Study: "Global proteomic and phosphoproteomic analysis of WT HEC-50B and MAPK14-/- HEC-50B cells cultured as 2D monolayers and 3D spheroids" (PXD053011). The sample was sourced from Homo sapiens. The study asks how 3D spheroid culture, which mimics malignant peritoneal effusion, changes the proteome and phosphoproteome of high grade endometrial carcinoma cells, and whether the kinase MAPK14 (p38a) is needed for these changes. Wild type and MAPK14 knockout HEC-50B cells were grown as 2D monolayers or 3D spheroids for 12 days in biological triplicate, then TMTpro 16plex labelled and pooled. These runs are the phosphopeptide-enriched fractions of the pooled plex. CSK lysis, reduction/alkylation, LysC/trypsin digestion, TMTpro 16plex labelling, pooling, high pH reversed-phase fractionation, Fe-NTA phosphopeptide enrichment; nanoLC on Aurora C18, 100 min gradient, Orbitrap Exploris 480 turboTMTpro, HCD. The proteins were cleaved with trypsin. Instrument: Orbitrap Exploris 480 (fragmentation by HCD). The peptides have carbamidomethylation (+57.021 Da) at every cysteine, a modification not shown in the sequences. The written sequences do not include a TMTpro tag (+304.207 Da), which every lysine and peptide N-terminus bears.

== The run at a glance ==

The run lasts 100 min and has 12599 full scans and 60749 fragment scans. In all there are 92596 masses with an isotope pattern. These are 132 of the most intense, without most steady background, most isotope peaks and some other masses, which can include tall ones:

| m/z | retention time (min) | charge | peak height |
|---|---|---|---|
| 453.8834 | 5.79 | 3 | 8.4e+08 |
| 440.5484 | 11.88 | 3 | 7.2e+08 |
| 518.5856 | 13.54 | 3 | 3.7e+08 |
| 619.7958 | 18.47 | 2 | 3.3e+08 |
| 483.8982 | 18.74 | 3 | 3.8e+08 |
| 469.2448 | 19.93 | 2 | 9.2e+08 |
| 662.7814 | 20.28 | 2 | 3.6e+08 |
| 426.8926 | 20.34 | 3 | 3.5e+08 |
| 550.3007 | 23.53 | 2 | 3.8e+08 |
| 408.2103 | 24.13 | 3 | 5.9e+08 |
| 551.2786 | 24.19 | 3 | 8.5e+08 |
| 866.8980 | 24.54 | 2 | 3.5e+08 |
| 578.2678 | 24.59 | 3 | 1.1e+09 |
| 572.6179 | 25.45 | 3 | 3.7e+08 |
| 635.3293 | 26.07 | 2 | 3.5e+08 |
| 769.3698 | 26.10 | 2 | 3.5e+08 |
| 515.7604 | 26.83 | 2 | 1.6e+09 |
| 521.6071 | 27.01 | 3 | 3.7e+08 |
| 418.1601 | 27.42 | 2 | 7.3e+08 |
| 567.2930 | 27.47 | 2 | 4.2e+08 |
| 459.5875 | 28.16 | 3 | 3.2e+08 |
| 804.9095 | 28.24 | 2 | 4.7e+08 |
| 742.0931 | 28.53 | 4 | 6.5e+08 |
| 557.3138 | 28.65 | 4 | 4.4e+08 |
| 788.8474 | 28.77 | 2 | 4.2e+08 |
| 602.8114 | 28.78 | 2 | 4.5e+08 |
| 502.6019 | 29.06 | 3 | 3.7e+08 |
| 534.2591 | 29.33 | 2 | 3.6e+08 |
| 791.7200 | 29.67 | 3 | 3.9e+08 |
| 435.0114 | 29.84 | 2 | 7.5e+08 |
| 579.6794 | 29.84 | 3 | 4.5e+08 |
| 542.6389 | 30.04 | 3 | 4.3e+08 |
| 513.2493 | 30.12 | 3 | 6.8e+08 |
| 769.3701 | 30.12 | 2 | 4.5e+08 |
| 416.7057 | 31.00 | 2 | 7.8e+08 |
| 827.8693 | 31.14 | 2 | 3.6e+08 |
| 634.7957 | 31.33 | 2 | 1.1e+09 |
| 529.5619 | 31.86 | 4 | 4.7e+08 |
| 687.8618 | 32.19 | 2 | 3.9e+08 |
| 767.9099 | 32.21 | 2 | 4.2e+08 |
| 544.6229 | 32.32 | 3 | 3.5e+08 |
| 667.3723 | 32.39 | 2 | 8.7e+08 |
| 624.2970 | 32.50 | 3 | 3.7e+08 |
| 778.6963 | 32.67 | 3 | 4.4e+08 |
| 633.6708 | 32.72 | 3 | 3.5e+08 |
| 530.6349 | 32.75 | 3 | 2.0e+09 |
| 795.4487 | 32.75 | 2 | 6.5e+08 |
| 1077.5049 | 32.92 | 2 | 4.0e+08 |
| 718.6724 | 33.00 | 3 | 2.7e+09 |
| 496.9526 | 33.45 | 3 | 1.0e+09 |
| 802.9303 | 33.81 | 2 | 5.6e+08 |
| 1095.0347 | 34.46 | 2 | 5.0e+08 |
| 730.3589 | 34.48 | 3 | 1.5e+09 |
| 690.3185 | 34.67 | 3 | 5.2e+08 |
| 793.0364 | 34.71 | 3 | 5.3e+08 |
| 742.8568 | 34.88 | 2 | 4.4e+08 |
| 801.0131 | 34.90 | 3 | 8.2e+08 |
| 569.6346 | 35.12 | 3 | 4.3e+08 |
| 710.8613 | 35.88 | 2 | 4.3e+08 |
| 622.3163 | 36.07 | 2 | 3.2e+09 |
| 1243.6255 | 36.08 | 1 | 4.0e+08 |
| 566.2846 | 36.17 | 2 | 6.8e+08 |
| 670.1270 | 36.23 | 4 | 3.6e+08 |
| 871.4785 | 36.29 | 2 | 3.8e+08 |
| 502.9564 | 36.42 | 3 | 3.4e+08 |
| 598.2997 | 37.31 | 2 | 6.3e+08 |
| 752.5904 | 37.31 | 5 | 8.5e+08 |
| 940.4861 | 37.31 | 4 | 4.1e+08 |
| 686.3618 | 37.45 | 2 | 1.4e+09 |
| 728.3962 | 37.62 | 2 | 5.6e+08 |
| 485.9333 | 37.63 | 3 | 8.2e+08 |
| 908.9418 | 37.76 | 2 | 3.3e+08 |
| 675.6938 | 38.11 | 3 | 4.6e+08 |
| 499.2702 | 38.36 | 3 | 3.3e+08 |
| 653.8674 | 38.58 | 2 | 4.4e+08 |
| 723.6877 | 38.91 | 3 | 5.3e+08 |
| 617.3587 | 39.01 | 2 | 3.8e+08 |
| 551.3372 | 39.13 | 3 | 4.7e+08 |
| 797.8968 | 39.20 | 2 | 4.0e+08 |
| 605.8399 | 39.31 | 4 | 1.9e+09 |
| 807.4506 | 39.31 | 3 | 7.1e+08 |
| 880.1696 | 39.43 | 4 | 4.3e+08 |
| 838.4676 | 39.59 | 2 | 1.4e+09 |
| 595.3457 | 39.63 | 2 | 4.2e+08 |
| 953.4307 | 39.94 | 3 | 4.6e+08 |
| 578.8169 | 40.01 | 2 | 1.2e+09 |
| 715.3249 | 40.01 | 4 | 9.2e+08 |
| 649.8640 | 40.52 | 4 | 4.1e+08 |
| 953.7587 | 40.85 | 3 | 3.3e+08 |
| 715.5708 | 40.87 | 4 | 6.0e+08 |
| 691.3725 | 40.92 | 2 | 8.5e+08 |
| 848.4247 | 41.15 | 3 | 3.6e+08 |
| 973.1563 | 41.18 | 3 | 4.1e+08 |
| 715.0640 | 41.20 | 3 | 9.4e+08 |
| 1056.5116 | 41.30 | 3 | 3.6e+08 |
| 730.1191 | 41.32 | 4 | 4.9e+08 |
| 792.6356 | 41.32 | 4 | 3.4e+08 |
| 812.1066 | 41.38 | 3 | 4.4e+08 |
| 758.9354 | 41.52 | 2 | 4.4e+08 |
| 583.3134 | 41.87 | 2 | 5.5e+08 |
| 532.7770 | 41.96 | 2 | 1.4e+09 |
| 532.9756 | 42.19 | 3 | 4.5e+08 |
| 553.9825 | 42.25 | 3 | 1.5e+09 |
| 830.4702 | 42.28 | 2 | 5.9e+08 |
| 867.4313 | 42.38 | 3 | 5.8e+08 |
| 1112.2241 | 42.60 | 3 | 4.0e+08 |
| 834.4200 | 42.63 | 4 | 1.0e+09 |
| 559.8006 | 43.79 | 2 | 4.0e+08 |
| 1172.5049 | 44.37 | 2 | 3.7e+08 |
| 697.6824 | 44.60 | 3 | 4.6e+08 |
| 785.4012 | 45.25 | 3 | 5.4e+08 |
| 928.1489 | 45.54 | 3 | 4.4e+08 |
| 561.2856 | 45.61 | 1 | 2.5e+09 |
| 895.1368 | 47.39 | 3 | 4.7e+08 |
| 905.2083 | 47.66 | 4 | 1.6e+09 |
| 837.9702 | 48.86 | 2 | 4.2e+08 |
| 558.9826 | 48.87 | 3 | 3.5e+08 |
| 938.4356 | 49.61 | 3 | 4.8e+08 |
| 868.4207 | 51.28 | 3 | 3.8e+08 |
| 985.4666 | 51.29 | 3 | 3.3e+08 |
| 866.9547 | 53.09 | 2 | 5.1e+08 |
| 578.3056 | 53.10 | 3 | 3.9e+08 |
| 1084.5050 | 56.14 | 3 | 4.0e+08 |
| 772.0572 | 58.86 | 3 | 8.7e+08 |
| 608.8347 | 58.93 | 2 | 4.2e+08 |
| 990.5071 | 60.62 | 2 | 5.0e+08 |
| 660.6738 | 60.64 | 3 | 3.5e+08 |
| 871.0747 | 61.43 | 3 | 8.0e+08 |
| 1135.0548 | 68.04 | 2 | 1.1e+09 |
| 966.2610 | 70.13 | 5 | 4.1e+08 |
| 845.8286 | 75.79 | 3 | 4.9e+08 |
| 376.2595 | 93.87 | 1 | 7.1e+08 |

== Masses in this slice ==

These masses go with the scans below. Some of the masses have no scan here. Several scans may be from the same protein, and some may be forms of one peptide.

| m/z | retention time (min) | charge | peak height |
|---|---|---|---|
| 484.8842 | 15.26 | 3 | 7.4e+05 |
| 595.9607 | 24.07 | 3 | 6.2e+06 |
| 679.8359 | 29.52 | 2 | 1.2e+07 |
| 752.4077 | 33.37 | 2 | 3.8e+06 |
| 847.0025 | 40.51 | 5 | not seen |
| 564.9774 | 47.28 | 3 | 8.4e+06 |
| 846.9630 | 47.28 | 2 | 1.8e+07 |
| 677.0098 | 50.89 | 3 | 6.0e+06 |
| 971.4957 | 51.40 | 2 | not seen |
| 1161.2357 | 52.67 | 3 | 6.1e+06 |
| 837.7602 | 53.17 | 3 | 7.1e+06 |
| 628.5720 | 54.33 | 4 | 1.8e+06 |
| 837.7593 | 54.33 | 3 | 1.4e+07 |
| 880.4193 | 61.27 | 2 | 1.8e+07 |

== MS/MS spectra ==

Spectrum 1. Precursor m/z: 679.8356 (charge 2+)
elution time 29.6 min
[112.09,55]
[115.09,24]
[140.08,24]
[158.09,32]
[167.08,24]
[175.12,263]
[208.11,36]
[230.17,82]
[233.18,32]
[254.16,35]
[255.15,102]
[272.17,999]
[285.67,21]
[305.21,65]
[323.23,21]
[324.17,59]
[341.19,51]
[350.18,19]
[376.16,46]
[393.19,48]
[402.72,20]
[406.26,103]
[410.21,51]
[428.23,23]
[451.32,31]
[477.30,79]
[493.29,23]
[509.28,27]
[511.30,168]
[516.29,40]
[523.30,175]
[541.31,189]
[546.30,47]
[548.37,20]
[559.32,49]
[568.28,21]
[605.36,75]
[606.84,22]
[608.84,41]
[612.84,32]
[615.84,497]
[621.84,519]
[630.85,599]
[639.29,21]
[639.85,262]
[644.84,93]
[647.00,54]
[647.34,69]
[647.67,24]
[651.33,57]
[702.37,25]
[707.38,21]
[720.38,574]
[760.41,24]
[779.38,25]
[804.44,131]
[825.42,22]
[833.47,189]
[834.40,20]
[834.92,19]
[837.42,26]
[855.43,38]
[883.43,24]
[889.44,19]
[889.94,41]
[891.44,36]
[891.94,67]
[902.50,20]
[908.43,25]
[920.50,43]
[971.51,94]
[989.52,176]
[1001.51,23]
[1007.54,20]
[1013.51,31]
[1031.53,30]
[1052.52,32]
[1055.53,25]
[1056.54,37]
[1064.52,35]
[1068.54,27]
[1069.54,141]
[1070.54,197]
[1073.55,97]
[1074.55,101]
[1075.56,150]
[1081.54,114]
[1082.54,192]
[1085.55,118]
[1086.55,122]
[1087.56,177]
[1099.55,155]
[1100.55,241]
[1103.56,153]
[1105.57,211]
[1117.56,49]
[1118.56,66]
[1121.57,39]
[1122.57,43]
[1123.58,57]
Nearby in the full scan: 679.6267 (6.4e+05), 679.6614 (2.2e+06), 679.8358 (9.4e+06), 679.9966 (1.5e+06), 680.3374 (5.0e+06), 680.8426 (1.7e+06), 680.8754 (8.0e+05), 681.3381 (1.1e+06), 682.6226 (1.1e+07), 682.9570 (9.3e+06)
Peak annotations: 175.12 -> y1 +R | 272.17 -> y2 +P | 639.29 -> y5 +LSS(+79.97) | 406.26 -> b1 +T | 477.30 -> b2 +A | 605.36 -> b3 +Q | 720.38 -> b4 +D | 833.47 -> b5 +L | 920.50 -> b6 +S | 158.09 -> y1-NH3 | 254.16 -> y2-H2O | 255.15 -> y2-NH3 | 341.19 -> y3-H3PO4 | 428.23 -> y4-H3PO4 | 541.31 -> y5-H3PO4 | 855.43 -> y8-H3PO4 | 702.37 -> b4-H2O | 902.50 -> b6-H2O | 989.52 -> b7-H3PO4 | 630.85 -> parent-H3PO4++ | 112.09 -> immonium R-NH3 | 305.21 -> cleaved tag
Proposed peptides:
1. TAQDLSS(+79.97)PR: 99%

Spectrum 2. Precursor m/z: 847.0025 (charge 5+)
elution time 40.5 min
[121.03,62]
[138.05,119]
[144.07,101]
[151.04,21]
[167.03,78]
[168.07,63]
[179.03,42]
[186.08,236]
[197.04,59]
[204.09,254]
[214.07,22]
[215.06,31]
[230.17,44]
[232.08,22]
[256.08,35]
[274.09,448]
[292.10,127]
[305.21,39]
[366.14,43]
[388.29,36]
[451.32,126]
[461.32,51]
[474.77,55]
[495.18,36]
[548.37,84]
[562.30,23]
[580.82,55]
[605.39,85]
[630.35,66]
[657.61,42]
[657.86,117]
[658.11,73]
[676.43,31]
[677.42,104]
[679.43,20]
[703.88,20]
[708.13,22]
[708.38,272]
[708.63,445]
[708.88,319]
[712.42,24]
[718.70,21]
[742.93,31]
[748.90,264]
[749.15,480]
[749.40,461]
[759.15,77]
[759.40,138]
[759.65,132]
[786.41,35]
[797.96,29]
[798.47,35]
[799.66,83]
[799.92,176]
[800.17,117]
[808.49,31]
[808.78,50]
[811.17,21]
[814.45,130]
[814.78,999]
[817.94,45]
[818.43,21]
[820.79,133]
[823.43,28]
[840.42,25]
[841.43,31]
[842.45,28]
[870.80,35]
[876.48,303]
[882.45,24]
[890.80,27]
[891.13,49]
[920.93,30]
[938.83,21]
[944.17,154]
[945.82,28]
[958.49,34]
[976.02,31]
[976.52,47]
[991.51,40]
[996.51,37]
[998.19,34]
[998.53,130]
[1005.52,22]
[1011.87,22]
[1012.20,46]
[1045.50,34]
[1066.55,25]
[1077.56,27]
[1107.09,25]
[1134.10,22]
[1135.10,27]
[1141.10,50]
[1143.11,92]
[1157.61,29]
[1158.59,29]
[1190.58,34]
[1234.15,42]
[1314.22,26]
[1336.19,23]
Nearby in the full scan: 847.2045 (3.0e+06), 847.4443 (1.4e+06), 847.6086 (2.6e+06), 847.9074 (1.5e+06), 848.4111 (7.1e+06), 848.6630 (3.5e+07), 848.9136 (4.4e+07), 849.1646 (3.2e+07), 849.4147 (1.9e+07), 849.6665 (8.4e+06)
Peak annotations: 451.32 -> y1 +K | 677.42 -> y3 +PE | 474.77 -> y5++ +RD | 580.82 -> y7++ +PD | 630.35 -> y8++ +V | 842.45 -> y12++ | 461.32 -> b1 +R | 976.02 -> b15++ | 138.05 -> HexNAc fragment | 144.07 -> HexNAc fragment | 168.07 -> HexNAc-2H2O | 186.08 -> HexNAc-H2O | 204.09 -> HexNAc | 274.09 -> NeuAc-H2O | 292.10 -> NeuAc | 366.14 -> HexHexNAc | 657.61 -> Y0++++ | 708.38 -> Y1++++ | 876.48 -> Y0+++ | 944.17 -> Y1+++ | 1314.22 -> Y0++ | 305.21 -> cleaved tag | 657.86 -> Y0++++ M+1 | 658.11 -> Y0++++ M+2 | 708.63 -> Y1++++ M+1 | 708.88 -> Y1++++ M+2 | 976.52 -> b15++ M+1
Proposed peptides:
1. RVPSEAPPTEVPDRDPEK with O-linked sugar of composition HexNAc2Hex2NeuAc3 (+1603.551 Da); the site is not settled: 90%

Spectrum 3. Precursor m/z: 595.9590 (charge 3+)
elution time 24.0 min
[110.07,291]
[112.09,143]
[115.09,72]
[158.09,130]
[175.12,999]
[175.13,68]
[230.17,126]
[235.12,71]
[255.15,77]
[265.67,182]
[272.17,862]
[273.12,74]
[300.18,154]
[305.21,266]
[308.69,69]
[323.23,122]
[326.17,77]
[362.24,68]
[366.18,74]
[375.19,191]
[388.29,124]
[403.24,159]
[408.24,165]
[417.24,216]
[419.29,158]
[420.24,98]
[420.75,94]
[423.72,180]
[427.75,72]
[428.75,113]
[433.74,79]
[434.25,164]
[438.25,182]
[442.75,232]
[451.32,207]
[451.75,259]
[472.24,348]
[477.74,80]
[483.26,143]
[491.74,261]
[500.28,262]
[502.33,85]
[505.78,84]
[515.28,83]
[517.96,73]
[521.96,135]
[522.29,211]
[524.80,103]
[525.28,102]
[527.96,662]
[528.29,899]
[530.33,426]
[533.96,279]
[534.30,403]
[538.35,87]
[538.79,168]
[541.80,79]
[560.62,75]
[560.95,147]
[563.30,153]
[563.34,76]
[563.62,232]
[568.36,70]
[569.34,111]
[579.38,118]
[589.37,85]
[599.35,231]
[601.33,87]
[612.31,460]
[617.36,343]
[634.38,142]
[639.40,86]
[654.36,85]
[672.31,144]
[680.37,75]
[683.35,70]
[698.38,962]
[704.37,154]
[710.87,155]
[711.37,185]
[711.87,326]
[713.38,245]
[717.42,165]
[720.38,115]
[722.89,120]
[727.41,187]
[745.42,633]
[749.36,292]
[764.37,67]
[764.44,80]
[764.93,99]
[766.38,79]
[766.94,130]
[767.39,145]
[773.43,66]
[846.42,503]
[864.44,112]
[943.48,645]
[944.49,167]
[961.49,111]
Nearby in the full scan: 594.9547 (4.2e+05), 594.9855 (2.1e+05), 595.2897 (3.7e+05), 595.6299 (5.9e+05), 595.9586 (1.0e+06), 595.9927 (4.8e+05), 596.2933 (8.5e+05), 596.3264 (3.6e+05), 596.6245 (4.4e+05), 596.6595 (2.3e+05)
Peak annotations: 175.12 -> y1 +R | 272.17 -> y2 +P | 530.33 -> b2 +PQ | 617.36 -> b3 +S | 745.42 -> b4 +Q | 538.79 -> b7++ +PPH | 158.09 -> y1-NH3 | 255.15 -> y2-NH3 | 438.25 -> y4-H3PO4 | 525.28 -> y5-H3PO4 | 612.31 -> y6-H3PO4 | 749.36 -> y7-H3PO4 | 375.19 -> y7-H3PO4++ | 846.42 -> y8-H3PO4 | 423.72 -> y8-H3PO4++ | 943.48 -> y9-H3PO4 | 472.24 -> y9-H3PO4++ | 599.35 -> b3-H2O | 727.41 -> b4-H2O | 502.33 -> a2 | 589.37 -> a3 | 717.42 -> a4 | 563.30 -> parent-H3PO4+++ | 110.07 -> immonium H | 112.09 -> immonium R-NH3 | 305.21 -> cleaved tag
Proposed peptides:
1. PQSQPPHSSPS(+79.97)PR: 90%
2. PQSQPPHSS(+79.97)PSPR: 5%

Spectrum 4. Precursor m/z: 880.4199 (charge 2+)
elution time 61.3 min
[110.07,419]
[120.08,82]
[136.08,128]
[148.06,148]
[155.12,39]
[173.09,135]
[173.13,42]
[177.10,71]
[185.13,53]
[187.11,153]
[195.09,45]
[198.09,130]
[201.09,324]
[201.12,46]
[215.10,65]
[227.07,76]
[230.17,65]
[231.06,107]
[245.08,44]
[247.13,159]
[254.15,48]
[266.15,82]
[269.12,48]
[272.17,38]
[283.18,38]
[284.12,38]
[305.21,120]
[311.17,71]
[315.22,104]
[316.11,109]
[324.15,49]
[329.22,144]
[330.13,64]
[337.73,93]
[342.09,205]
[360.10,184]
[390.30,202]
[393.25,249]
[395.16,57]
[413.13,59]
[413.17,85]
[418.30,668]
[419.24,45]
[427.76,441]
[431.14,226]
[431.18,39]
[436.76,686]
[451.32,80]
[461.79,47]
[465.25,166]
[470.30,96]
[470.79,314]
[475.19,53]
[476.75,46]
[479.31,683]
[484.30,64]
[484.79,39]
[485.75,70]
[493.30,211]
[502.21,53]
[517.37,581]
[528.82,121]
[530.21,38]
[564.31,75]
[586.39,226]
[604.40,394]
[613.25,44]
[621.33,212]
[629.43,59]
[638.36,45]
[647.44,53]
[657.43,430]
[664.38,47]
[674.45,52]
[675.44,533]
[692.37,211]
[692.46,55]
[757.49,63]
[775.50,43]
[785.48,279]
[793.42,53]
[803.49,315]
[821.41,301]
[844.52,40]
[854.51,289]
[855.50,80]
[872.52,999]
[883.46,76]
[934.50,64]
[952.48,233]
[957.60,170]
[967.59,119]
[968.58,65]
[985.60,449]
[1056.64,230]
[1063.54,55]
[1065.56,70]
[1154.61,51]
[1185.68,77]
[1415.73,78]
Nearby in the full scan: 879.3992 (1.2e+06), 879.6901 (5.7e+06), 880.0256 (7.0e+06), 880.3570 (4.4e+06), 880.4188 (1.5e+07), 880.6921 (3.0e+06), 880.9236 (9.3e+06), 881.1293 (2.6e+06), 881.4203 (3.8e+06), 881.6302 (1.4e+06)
Peak annotations: 148.06 -> y1 +E | 247.13 -> y2 +V | 418.30 -> b1 +I | 517.37 -> b2 +V | 883.46 -> b5 +S(+79.97)AQ | 1154.61 -> b8 +SLA | 586.39 -> b3-H3PO4 | 657.43 -> b4-H3PO4 | 785.48 -> b5-H3PO4 | 872.52 -> b6-H3PO4 | 952.48 -> b6-H2O | 985.60 -> b7-H3PO4 | 1065.56 -> b7-H2O | 1056.64 -> b8-H3PO4 | 1185.68 -> b9-H3PO4 | 1415.73 -> b11-H3PO4 | 390.30 -> a1 | 316.11 -> internal AED | 330.13 -> internal DDV | 342.09 -> internal EDD-H2O | 360.10 -> internal EDD | 431.14 -> internal AEDD | 305.21 -> cleaved tag
Proposed peptides:
1. IVS(+79.97)AQSLAEDDVE: 70%
2. IVSAQS(+79.97)LAEDDVE: 30%

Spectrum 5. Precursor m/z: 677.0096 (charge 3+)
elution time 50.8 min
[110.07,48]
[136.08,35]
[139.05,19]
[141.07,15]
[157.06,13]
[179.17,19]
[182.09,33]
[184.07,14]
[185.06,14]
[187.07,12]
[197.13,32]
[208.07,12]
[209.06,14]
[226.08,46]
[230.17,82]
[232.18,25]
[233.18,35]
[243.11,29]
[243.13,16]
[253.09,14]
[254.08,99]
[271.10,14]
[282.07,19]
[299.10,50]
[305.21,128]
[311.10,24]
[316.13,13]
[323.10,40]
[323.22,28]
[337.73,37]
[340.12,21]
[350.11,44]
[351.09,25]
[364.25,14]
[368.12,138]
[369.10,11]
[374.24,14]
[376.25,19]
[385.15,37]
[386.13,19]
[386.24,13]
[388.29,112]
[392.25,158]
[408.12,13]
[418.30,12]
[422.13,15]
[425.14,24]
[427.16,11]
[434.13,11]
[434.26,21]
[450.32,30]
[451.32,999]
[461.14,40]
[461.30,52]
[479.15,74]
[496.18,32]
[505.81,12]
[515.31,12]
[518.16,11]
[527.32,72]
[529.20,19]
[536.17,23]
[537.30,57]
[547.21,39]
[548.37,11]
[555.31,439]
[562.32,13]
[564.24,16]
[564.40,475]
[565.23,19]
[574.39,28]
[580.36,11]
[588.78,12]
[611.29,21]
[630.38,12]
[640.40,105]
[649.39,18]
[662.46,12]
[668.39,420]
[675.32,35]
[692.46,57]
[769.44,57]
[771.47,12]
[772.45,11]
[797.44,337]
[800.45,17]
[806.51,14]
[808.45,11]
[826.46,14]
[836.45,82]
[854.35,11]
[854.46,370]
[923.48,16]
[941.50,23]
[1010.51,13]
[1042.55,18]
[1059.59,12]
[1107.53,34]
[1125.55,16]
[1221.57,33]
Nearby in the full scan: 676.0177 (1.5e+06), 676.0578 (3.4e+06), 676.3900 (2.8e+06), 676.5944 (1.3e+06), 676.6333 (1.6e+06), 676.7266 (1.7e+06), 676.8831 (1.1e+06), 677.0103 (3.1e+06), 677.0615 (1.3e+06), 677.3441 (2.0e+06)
Peak annotations: 451.32 -> y1 +K | 564.40 -> y2 +L | 692.46 -> y3 +Q | 806.51 -> y4 +N | 392.25 -> b1 +S | 555.31 -> b2 +Y | 668.39 -> b3 +L | 797.44 -> b4 +E | 854.46 -> b5 +G | 941.50 -> b6 +S | 537.30 -> b2-H2O | 836.45 -> b5-H2O | 923.48 -> b6-H2O | 1010.51 -> b7-H3PO4 | 364.25 -> a1 | 527.32 -> a2 | 640.40 -> a3 | 769.44 -> a4 | 826.46 -> a5 | 187.07 -> internal EG | 243.11 -> internal NQ | 243.13 -> internal LE | 136.08 -> immonium Y | 305.21 -> cleaved tag
Proposed peptides:
1. SYLEGSS(+79.97)DNQLK: 95%
2. SYLEGS(+79.97)SDNQLK: 5%

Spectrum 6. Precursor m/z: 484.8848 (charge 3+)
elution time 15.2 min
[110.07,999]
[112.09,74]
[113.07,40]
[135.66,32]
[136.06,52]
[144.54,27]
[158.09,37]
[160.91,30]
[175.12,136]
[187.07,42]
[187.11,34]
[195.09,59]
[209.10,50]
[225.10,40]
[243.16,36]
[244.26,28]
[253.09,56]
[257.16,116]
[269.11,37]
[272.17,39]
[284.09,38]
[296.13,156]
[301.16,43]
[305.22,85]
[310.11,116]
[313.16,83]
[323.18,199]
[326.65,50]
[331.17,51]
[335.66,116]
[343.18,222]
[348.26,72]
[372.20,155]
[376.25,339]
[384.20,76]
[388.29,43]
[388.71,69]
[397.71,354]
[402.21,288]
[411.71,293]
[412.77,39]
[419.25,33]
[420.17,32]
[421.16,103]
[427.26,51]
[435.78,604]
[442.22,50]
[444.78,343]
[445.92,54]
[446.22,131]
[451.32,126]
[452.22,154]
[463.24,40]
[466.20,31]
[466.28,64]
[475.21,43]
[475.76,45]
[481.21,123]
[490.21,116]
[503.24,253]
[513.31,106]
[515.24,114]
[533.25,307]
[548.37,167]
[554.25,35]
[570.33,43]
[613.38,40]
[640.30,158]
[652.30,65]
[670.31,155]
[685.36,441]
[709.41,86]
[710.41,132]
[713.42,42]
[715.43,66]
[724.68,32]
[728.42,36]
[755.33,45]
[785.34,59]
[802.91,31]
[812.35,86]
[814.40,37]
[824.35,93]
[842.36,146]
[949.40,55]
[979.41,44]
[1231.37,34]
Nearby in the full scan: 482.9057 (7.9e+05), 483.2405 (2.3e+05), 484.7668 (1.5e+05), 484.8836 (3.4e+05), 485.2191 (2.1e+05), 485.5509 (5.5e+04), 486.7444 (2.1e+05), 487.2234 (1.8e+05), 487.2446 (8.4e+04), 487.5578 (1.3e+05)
Peak annotations: 175.12 -> y1 +R | 376.25 -> b1 +A | 513.31 -> b2 +H | 257.16 -> b2++ | 570.33 -> b3 +G | 685.36 -> b4 +D | 343.18 -> b4++ | 411.71 -> b5++ +H | 158.09 -> y1-NH3 | 331.17 -> y3-H3PO4 | 402.21 -> y4-H3PO4 | 533.25 -> y5-H3PO4 | 670.31 -> y6-H3PO4 | 335.66 -> y6-H3PO4++ | 785.34 -> y7-H3PO4 | 842.36 -> y8-H3PO4 | 979.41 -> y9-H3PO4 | 490.21 -> y9-H3PO4++ | 348.26 -> a1 | 452.22 -> parent-H3PO4+++ | 195.09 -> internal HG | 225.10 -> internal DH-CO | 253.09 -> internal DH | 269.11 -> internal HM | 310.11 -> internal HGD | 110.07 -> immonium H | 112.09 -> immonium R-NH3 | 305.22 -> cleaved tag
Proposed peptides:
1. AHGDHMASS(+79.97)R: 60%
2. AHGDHMAS(+79.97)SR: 35%

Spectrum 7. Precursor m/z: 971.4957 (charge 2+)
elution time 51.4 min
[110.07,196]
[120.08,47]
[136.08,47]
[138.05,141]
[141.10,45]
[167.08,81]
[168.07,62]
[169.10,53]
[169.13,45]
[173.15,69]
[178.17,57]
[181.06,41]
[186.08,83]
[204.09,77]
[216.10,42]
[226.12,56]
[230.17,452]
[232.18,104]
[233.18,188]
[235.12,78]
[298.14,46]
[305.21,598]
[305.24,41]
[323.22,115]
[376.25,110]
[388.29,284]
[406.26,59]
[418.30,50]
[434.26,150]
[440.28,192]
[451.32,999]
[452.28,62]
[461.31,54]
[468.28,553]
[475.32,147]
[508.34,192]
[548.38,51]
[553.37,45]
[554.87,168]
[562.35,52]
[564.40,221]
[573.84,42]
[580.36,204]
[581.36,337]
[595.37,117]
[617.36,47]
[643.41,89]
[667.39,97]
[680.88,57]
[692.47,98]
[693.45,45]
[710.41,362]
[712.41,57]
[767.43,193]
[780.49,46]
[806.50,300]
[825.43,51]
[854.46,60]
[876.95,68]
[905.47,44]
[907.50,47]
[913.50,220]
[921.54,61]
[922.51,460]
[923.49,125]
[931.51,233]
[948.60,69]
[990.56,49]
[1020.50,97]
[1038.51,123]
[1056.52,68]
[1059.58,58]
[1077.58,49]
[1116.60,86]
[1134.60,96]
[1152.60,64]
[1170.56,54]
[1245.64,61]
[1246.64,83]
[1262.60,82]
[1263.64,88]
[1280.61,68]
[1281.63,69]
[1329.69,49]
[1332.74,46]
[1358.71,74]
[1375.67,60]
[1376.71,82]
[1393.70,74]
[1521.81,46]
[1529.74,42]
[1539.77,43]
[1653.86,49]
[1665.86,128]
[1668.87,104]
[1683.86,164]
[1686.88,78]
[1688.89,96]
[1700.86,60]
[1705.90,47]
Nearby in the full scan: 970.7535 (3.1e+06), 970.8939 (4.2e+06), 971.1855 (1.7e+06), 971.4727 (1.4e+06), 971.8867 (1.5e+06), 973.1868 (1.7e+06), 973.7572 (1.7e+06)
Against scan 5, the neutral mass is about 87.03 Da lighter. Recurring here: scan 5's y1, y2, y3 and y4. Shifted by that mass: scan 5's b2 to 468.28 (b1 here), b3 to 581.36 (b2 here), b4 to 710.41 (b3 here), b5 to 767.43 (b4 here), b6 to 854.46 (b5 here).
Peak annotations: 451.32 -> y1 +K | 564.40 -> y2 +L | 692.47 -> y3 +Q | 806.50 -> y4 +N | 921.54 -> y5 +D | 468.28 -> b1 +Y | 581.36 -> b2 +L | 710.41 -> b3 +E | 767.43 -> b4 +G | 854.46 -> b5 +S | 990.56 -> y6-H3PO4 | 1077.58 -> y7-H3PO4 | 923.49 -> b6-H3PO4 | 1038.51 -> b7-H3PO4 | 1280.61 -> b9-H3PO4 | 1393.70 -> b10-H3PO4 | 440.28 -> a1 | 553.37 -> a2 | 922.51 -> parent-H3PO4++ | 136.08 -> immonium Y | 305.21 -> cleaved tag
Proposed peptides:
1. YLEGSS(+79.97)DNQLK: 98%

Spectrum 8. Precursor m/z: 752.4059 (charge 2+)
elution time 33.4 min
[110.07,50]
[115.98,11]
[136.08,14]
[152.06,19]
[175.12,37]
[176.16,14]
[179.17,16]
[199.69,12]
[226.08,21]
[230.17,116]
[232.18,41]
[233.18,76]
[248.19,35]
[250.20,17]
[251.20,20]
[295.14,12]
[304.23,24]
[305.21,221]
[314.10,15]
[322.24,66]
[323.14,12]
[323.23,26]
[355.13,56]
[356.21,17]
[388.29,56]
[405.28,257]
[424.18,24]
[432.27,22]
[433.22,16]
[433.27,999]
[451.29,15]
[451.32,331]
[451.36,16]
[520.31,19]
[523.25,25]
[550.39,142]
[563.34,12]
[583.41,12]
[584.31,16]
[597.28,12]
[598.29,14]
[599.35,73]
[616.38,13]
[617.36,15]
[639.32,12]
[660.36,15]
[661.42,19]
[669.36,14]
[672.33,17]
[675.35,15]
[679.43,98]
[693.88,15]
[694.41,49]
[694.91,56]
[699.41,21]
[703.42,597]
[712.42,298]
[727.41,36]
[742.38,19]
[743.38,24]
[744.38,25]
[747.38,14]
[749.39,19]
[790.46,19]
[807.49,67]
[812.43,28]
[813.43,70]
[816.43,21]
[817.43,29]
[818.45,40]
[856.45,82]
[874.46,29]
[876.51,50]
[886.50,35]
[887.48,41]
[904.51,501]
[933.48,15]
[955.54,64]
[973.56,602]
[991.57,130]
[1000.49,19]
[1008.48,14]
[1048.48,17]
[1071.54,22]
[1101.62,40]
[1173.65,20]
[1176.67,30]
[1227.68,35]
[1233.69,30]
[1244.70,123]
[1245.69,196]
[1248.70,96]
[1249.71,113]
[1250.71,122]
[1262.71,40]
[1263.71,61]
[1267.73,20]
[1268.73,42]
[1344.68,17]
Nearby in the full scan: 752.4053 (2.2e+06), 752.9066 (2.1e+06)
Peak annotations: 451.32 -> y1 +K | 550.39 -> y2 +V | 679.43 -> y3 +E | 807.49 -> y4 +Q | 1071.54 -> y6 +PS(+79.97) | 433.27 -> b1 +Q | 661.42 -> y3-H2O | 790.46 -> y4-NH3 | 876.51 -> y5-H3PO4 | 973.56 -> y6-H3PO4 | 599.35 -> b3-H3PO4 | 727.41 -> b4-H3PO4 | 856.45 -> b5-H3PO4 | 405.28 -> a1 | 703.42 -> parent-H3PO4++ | 305.21 -> cleaved tag
Proposed peptides:
1. QPS(+79.97)QEVK: 99%

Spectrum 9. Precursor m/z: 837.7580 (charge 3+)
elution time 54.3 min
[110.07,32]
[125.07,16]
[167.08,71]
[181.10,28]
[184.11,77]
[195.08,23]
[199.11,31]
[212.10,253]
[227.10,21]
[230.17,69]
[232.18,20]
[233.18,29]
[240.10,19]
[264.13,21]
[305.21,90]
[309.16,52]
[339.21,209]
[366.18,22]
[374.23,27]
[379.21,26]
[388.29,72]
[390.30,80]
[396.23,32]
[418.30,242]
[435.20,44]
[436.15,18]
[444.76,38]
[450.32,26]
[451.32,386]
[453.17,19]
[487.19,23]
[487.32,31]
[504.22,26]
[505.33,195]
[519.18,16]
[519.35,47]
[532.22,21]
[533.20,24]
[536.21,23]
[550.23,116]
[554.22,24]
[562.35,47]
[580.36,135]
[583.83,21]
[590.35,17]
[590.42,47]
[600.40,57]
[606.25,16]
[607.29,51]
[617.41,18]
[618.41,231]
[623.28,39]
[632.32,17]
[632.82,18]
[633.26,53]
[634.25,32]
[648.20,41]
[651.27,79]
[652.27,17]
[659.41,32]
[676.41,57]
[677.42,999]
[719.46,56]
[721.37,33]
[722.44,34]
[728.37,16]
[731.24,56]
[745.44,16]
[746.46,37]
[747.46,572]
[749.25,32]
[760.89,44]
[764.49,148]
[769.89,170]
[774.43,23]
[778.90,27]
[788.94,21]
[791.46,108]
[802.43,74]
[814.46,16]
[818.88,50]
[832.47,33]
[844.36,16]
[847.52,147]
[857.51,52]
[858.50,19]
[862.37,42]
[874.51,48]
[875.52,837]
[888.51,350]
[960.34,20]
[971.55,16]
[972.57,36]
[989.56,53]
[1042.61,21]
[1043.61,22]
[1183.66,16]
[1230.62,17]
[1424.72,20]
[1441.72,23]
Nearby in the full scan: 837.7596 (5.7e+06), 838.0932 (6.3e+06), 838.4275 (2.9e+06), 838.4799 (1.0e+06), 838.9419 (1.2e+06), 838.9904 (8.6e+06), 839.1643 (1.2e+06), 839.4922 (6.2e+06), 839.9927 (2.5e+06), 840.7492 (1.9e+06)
Peak annotations: 451.32 -> y1 +K | 580.36 -> y2 +E | 677.42 -> y3 +P | 339.21 -> y3++ | 791.46 -> y4 +N | 396.23 -> y4++ | 888.51 -> y5 +P | 444.76 -> y5++ | 989.56 -> y6 +T | 818.88 -> y12++ | 418.30 -> b1 +I | 505.33 -> b2 +S | 618.41 -> b3 +L | 747.46 -> b4 +E | 875.52 -> b5 +Q | 972.57 -> b6 +P | 1183.66 -> b8 +PN | 562.35 -> y2-H2O | 659.41 -> y3-H2O | 774.43 -> y4-NH3 | 971.55 -> y6-H2O | 1230.62 -> y9-H3PO4 | 1441.72 -> y11-H3PO4 | 721.37 -> y11-H3PO4++ | 769.89 -> y12-H3PO4++ | 487.32 -> b2-H2O | 600.40 -> b3-H2O | 857.51 -> b5-H2O | 390.30 -> a1 | 590.42 -> a3 | 719.46 -> a4 | 847.52 -> a5 | 181.10 -> internal TP-H2O | 184.11 -> internal PN-CO | 199.11 -> internal TP | 212.10 -> internal PN | 227.10 -> internal PE | 309.16 -> internal PPN | 366.18 -> internal PPNG | 648.20 -> internal PPNGS(+79.97)D | 305.21 -> cleaved tag
Proposed peptides:
1. ISLEQPPNGS(+79.97)DTPNPEK: 90%
2. ISLEQPPNGSDT(+79.97)PNPEK: 5%

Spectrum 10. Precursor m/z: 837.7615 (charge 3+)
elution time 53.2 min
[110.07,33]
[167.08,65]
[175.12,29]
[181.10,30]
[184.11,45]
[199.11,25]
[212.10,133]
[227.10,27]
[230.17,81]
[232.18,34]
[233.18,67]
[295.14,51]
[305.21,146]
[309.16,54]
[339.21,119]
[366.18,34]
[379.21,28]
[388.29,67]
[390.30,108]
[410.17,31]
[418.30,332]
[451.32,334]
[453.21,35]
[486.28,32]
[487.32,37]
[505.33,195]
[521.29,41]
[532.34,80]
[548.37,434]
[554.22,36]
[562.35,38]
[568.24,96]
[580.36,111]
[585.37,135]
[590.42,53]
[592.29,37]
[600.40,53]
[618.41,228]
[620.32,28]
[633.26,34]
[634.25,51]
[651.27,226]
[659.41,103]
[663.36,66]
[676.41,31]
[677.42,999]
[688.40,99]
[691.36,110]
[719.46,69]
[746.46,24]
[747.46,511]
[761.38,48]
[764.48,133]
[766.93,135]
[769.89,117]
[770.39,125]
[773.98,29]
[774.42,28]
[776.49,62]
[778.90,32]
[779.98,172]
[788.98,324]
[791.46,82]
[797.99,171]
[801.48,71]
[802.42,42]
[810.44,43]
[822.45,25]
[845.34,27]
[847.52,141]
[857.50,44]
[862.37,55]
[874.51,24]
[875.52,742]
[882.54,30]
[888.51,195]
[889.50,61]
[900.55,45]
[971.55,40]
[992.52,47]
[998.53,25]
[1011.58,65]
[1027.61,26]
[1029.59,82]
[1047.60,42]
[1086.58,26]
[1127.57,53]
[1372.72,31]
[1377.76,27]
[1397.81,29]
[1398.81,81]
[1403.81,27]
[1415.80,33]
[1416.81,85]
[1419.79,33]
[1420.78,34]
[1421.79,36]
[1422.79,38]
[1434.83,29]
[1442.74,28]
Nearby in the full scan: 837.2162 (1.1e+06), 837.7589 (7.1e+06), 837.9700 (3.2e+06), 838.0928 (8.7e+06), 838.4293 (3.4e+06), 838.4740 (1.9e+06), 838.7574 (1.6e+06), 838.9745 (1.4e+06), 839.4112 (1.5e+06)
The same precursor as scan 9. A modification may sit on another residue here, which would move the fragments between the two sites. Recurring here: that scan's b4, b5, y1, y2, y3, y3++, y4 and y5.
Peak annotations: 451.32 -> y1 +K | 580.36 -> y2 +E | 677.42 -> y3 +P | 339.21 -> y3++ | 791.46 -> y4 +N | 888.51 -> y5 +P | 418.30 -> b1 +I | 505.33 -> b2 +S | 618.41 -> b3 +L | 747.46 -> b4 +E | 875.52 -> b5 +Q | 1442.74 -> b11 | 562.35 -> y2-H2O | 659.41 -> y3-H2O | 774.42 -> y4-NH3 | 971.55 -> y6-H3PO4 | 486.28 -> y6-H3PO4++ | 1086.58 -> y7-H3PO4 | 769.89 -> y12-H3PO4++ | 487.32 -> b2-H2O | 600.40 -> b3-H2O | 857.50 -> b5-H2O | 390.30 -> a1 | 590.42 -> a3 | 719.46 -> a4 | 847.52 -> a5 | 184.11 -> internal PN-CO | 199.11 -> internal PE-CO | 212.10 -> internal PN | 227.10 -> internal PE | 309.16 -> internal PPN | 366.18 -> internal PPNG | 453.21 -> internal PPNGS | 568.24 -> internal PPNGSD | 305.21 -> cleaved tag | 770.39 -> y12-H3PO4++ M+1
Proposed peptides:
1. ISLEQPPNGSDT(+79.97)PNPEK: 99%

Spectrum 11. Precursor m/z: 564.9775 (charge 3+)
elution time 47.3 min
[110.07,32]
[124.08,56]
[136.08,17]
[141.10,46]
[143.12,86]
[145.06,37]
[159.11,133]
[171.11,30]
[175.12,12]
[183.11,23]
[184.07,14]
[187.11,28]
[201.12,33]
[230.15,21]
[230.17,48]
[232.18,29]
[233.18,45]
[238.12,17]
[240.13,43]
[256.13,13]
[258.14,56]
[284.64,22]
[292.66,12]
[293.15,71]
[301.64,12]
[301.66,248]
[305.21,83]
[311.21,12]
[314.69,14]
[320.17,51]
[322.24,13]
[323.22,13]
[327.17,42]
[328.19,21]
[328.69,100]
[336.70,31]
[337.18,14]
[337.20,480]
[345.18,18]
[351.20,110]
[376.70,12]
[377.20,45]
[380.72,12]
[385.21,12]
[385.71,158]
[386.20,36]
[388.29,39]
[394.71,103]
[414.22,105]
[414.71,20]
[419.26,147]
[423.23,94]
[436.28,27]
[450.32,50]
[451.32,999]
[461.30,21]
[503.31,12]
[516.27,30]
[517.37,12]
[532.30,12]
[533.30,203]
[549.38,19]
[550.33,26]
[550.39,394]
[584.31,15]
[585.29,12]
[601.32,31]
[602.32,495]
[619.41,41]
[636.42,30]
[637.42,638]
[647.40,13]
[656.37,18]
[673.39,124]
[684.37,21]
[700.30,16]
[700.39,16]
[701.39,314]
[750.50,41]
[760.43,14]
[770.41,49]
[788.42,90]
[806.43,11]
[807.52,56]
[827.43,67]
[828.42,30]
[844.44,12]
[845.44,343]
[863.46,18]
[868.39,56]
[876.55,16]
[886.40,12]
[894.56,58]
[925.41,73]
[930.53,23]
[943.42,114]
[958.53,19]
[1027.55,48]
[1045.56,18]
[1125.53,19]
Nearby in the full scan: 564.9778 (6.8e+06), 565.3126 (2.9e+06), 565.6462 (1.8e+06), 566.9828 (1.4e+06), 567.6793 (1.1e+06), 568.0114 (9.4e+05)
Peak annotations: 451.32 -> y1 +K | 550.39 -> y2 +V | 637.42 -> y3 +S | 750.50 -> y4 +L | 807.52 -> y5 +G | 894.56 -> y6 +S | 419.26 -> b1 +N | 533.30 -> b2 +N | 700.30 -> b3 +S(+79.97) | 886.40 -> b5 +VS | 943.42 -> b6 +G | 619.41 -> y3-H2O | 876.55 -> y6-H2O | 516.27 -> b2-NH3 | 602.32 -> b3-H3PO4 | 701.39 -> b4-H3PO4 | 788.42 -> b5-H3PO4 | 868.39 -> b5-H2O | 845.44 -> b6-H3PO4 | 925.41 -> b6-H2O | 958.53 -> b7-H3PO4 | 1045.56 -> b8-H3PO4 | 1125.53 -> b8-H2O | 143.12 -> internal GL-CO | 145.06 -> internal SG | 159.11 -> internal VS-CO | 171.11 -> internal GL | 183.11 -> internal LS-H2O | 187.11 -> internal VS | 201.12 -> internal LS | 240.13 -> internal SGL-H2O | 258.14 -> internal SGL | 345.18 -> internal SGLS | 305.21 -> cleaved tag
Proposed peptides:
1. NNS(+79.97)VSGLSVK: 99%

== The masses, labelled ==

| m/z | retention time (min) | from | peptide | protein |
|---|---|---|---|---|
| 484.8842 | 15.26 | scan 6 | AHGDHMASS(+79.97)R (site uncertain) | DDX20 |
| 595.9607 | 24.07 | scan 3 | PQSQPPHSSPS(+79.97)PR (site uncertain) | EP300 (or a close relative) |
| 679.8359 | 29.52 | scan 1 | TAQDLSS(+79.97)PR | DDX20 |
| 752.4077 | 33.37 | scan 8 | QPS(+79.97)QEVK | EP300 |
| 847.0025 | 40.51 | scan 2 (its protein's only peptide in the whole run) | RVPSEAPPTEVPDRDPEK with O-linked sugar of composition HexNAc2Hex2NeuAc3 (+1603.551 Da) (unlocalised) | DAG1 (rests on one peptide) |
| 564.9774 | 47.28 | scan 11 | NNS(+79.97)VSGLSVK | DDX20 |
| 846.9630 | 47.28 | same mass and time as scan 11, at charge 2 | NNS(+79.97)VSGLSVK | DDX20 |
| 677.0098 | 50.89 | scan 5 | SYLEGSS(+79.97)DNQLK (site uncertain) | DDX20 |
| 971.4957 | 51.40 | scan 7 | YLEGSS(+79.97)DNQLK | DDX20 |
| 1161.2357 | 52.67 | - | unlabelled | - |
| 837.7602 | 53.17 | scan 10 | ISLEQPPNGSDT(+79.97)PNPEK | DDX20 |
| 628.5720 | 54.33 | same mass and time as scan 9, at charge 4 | ISLEQPPNGS(+79.97)DTPNPEK (site uncertain) | DDX20 |
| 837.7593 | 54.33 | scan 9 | ISLEQPPNGS(+79.97)DTPNPEK (site uncertain) | DDX20 |
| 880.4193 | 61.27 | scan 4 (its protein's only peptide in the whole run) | IVS(+79.97)AQSLAEDDVE (site uncertain) | TOMM20 (rests on one peptide) |

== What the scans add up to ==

- Scans 1, 5, 6, 7, 9, 10 and 11: 6 peptides of Probable ATP-dependent RNA helicase DDX20 (DDX20, Q9UHI6). These scans cover residues 42-50, 488-507, 672-683 and 694-710 of its 824 residues.
- Scans 3 and 8: 2 peptides of Histone acetyltransferase p300 (EP300, Q09472). These scans cover residues 971-977 and 2318-2330 of its 2414 residues. 1 of the peptides could also come from a close relative.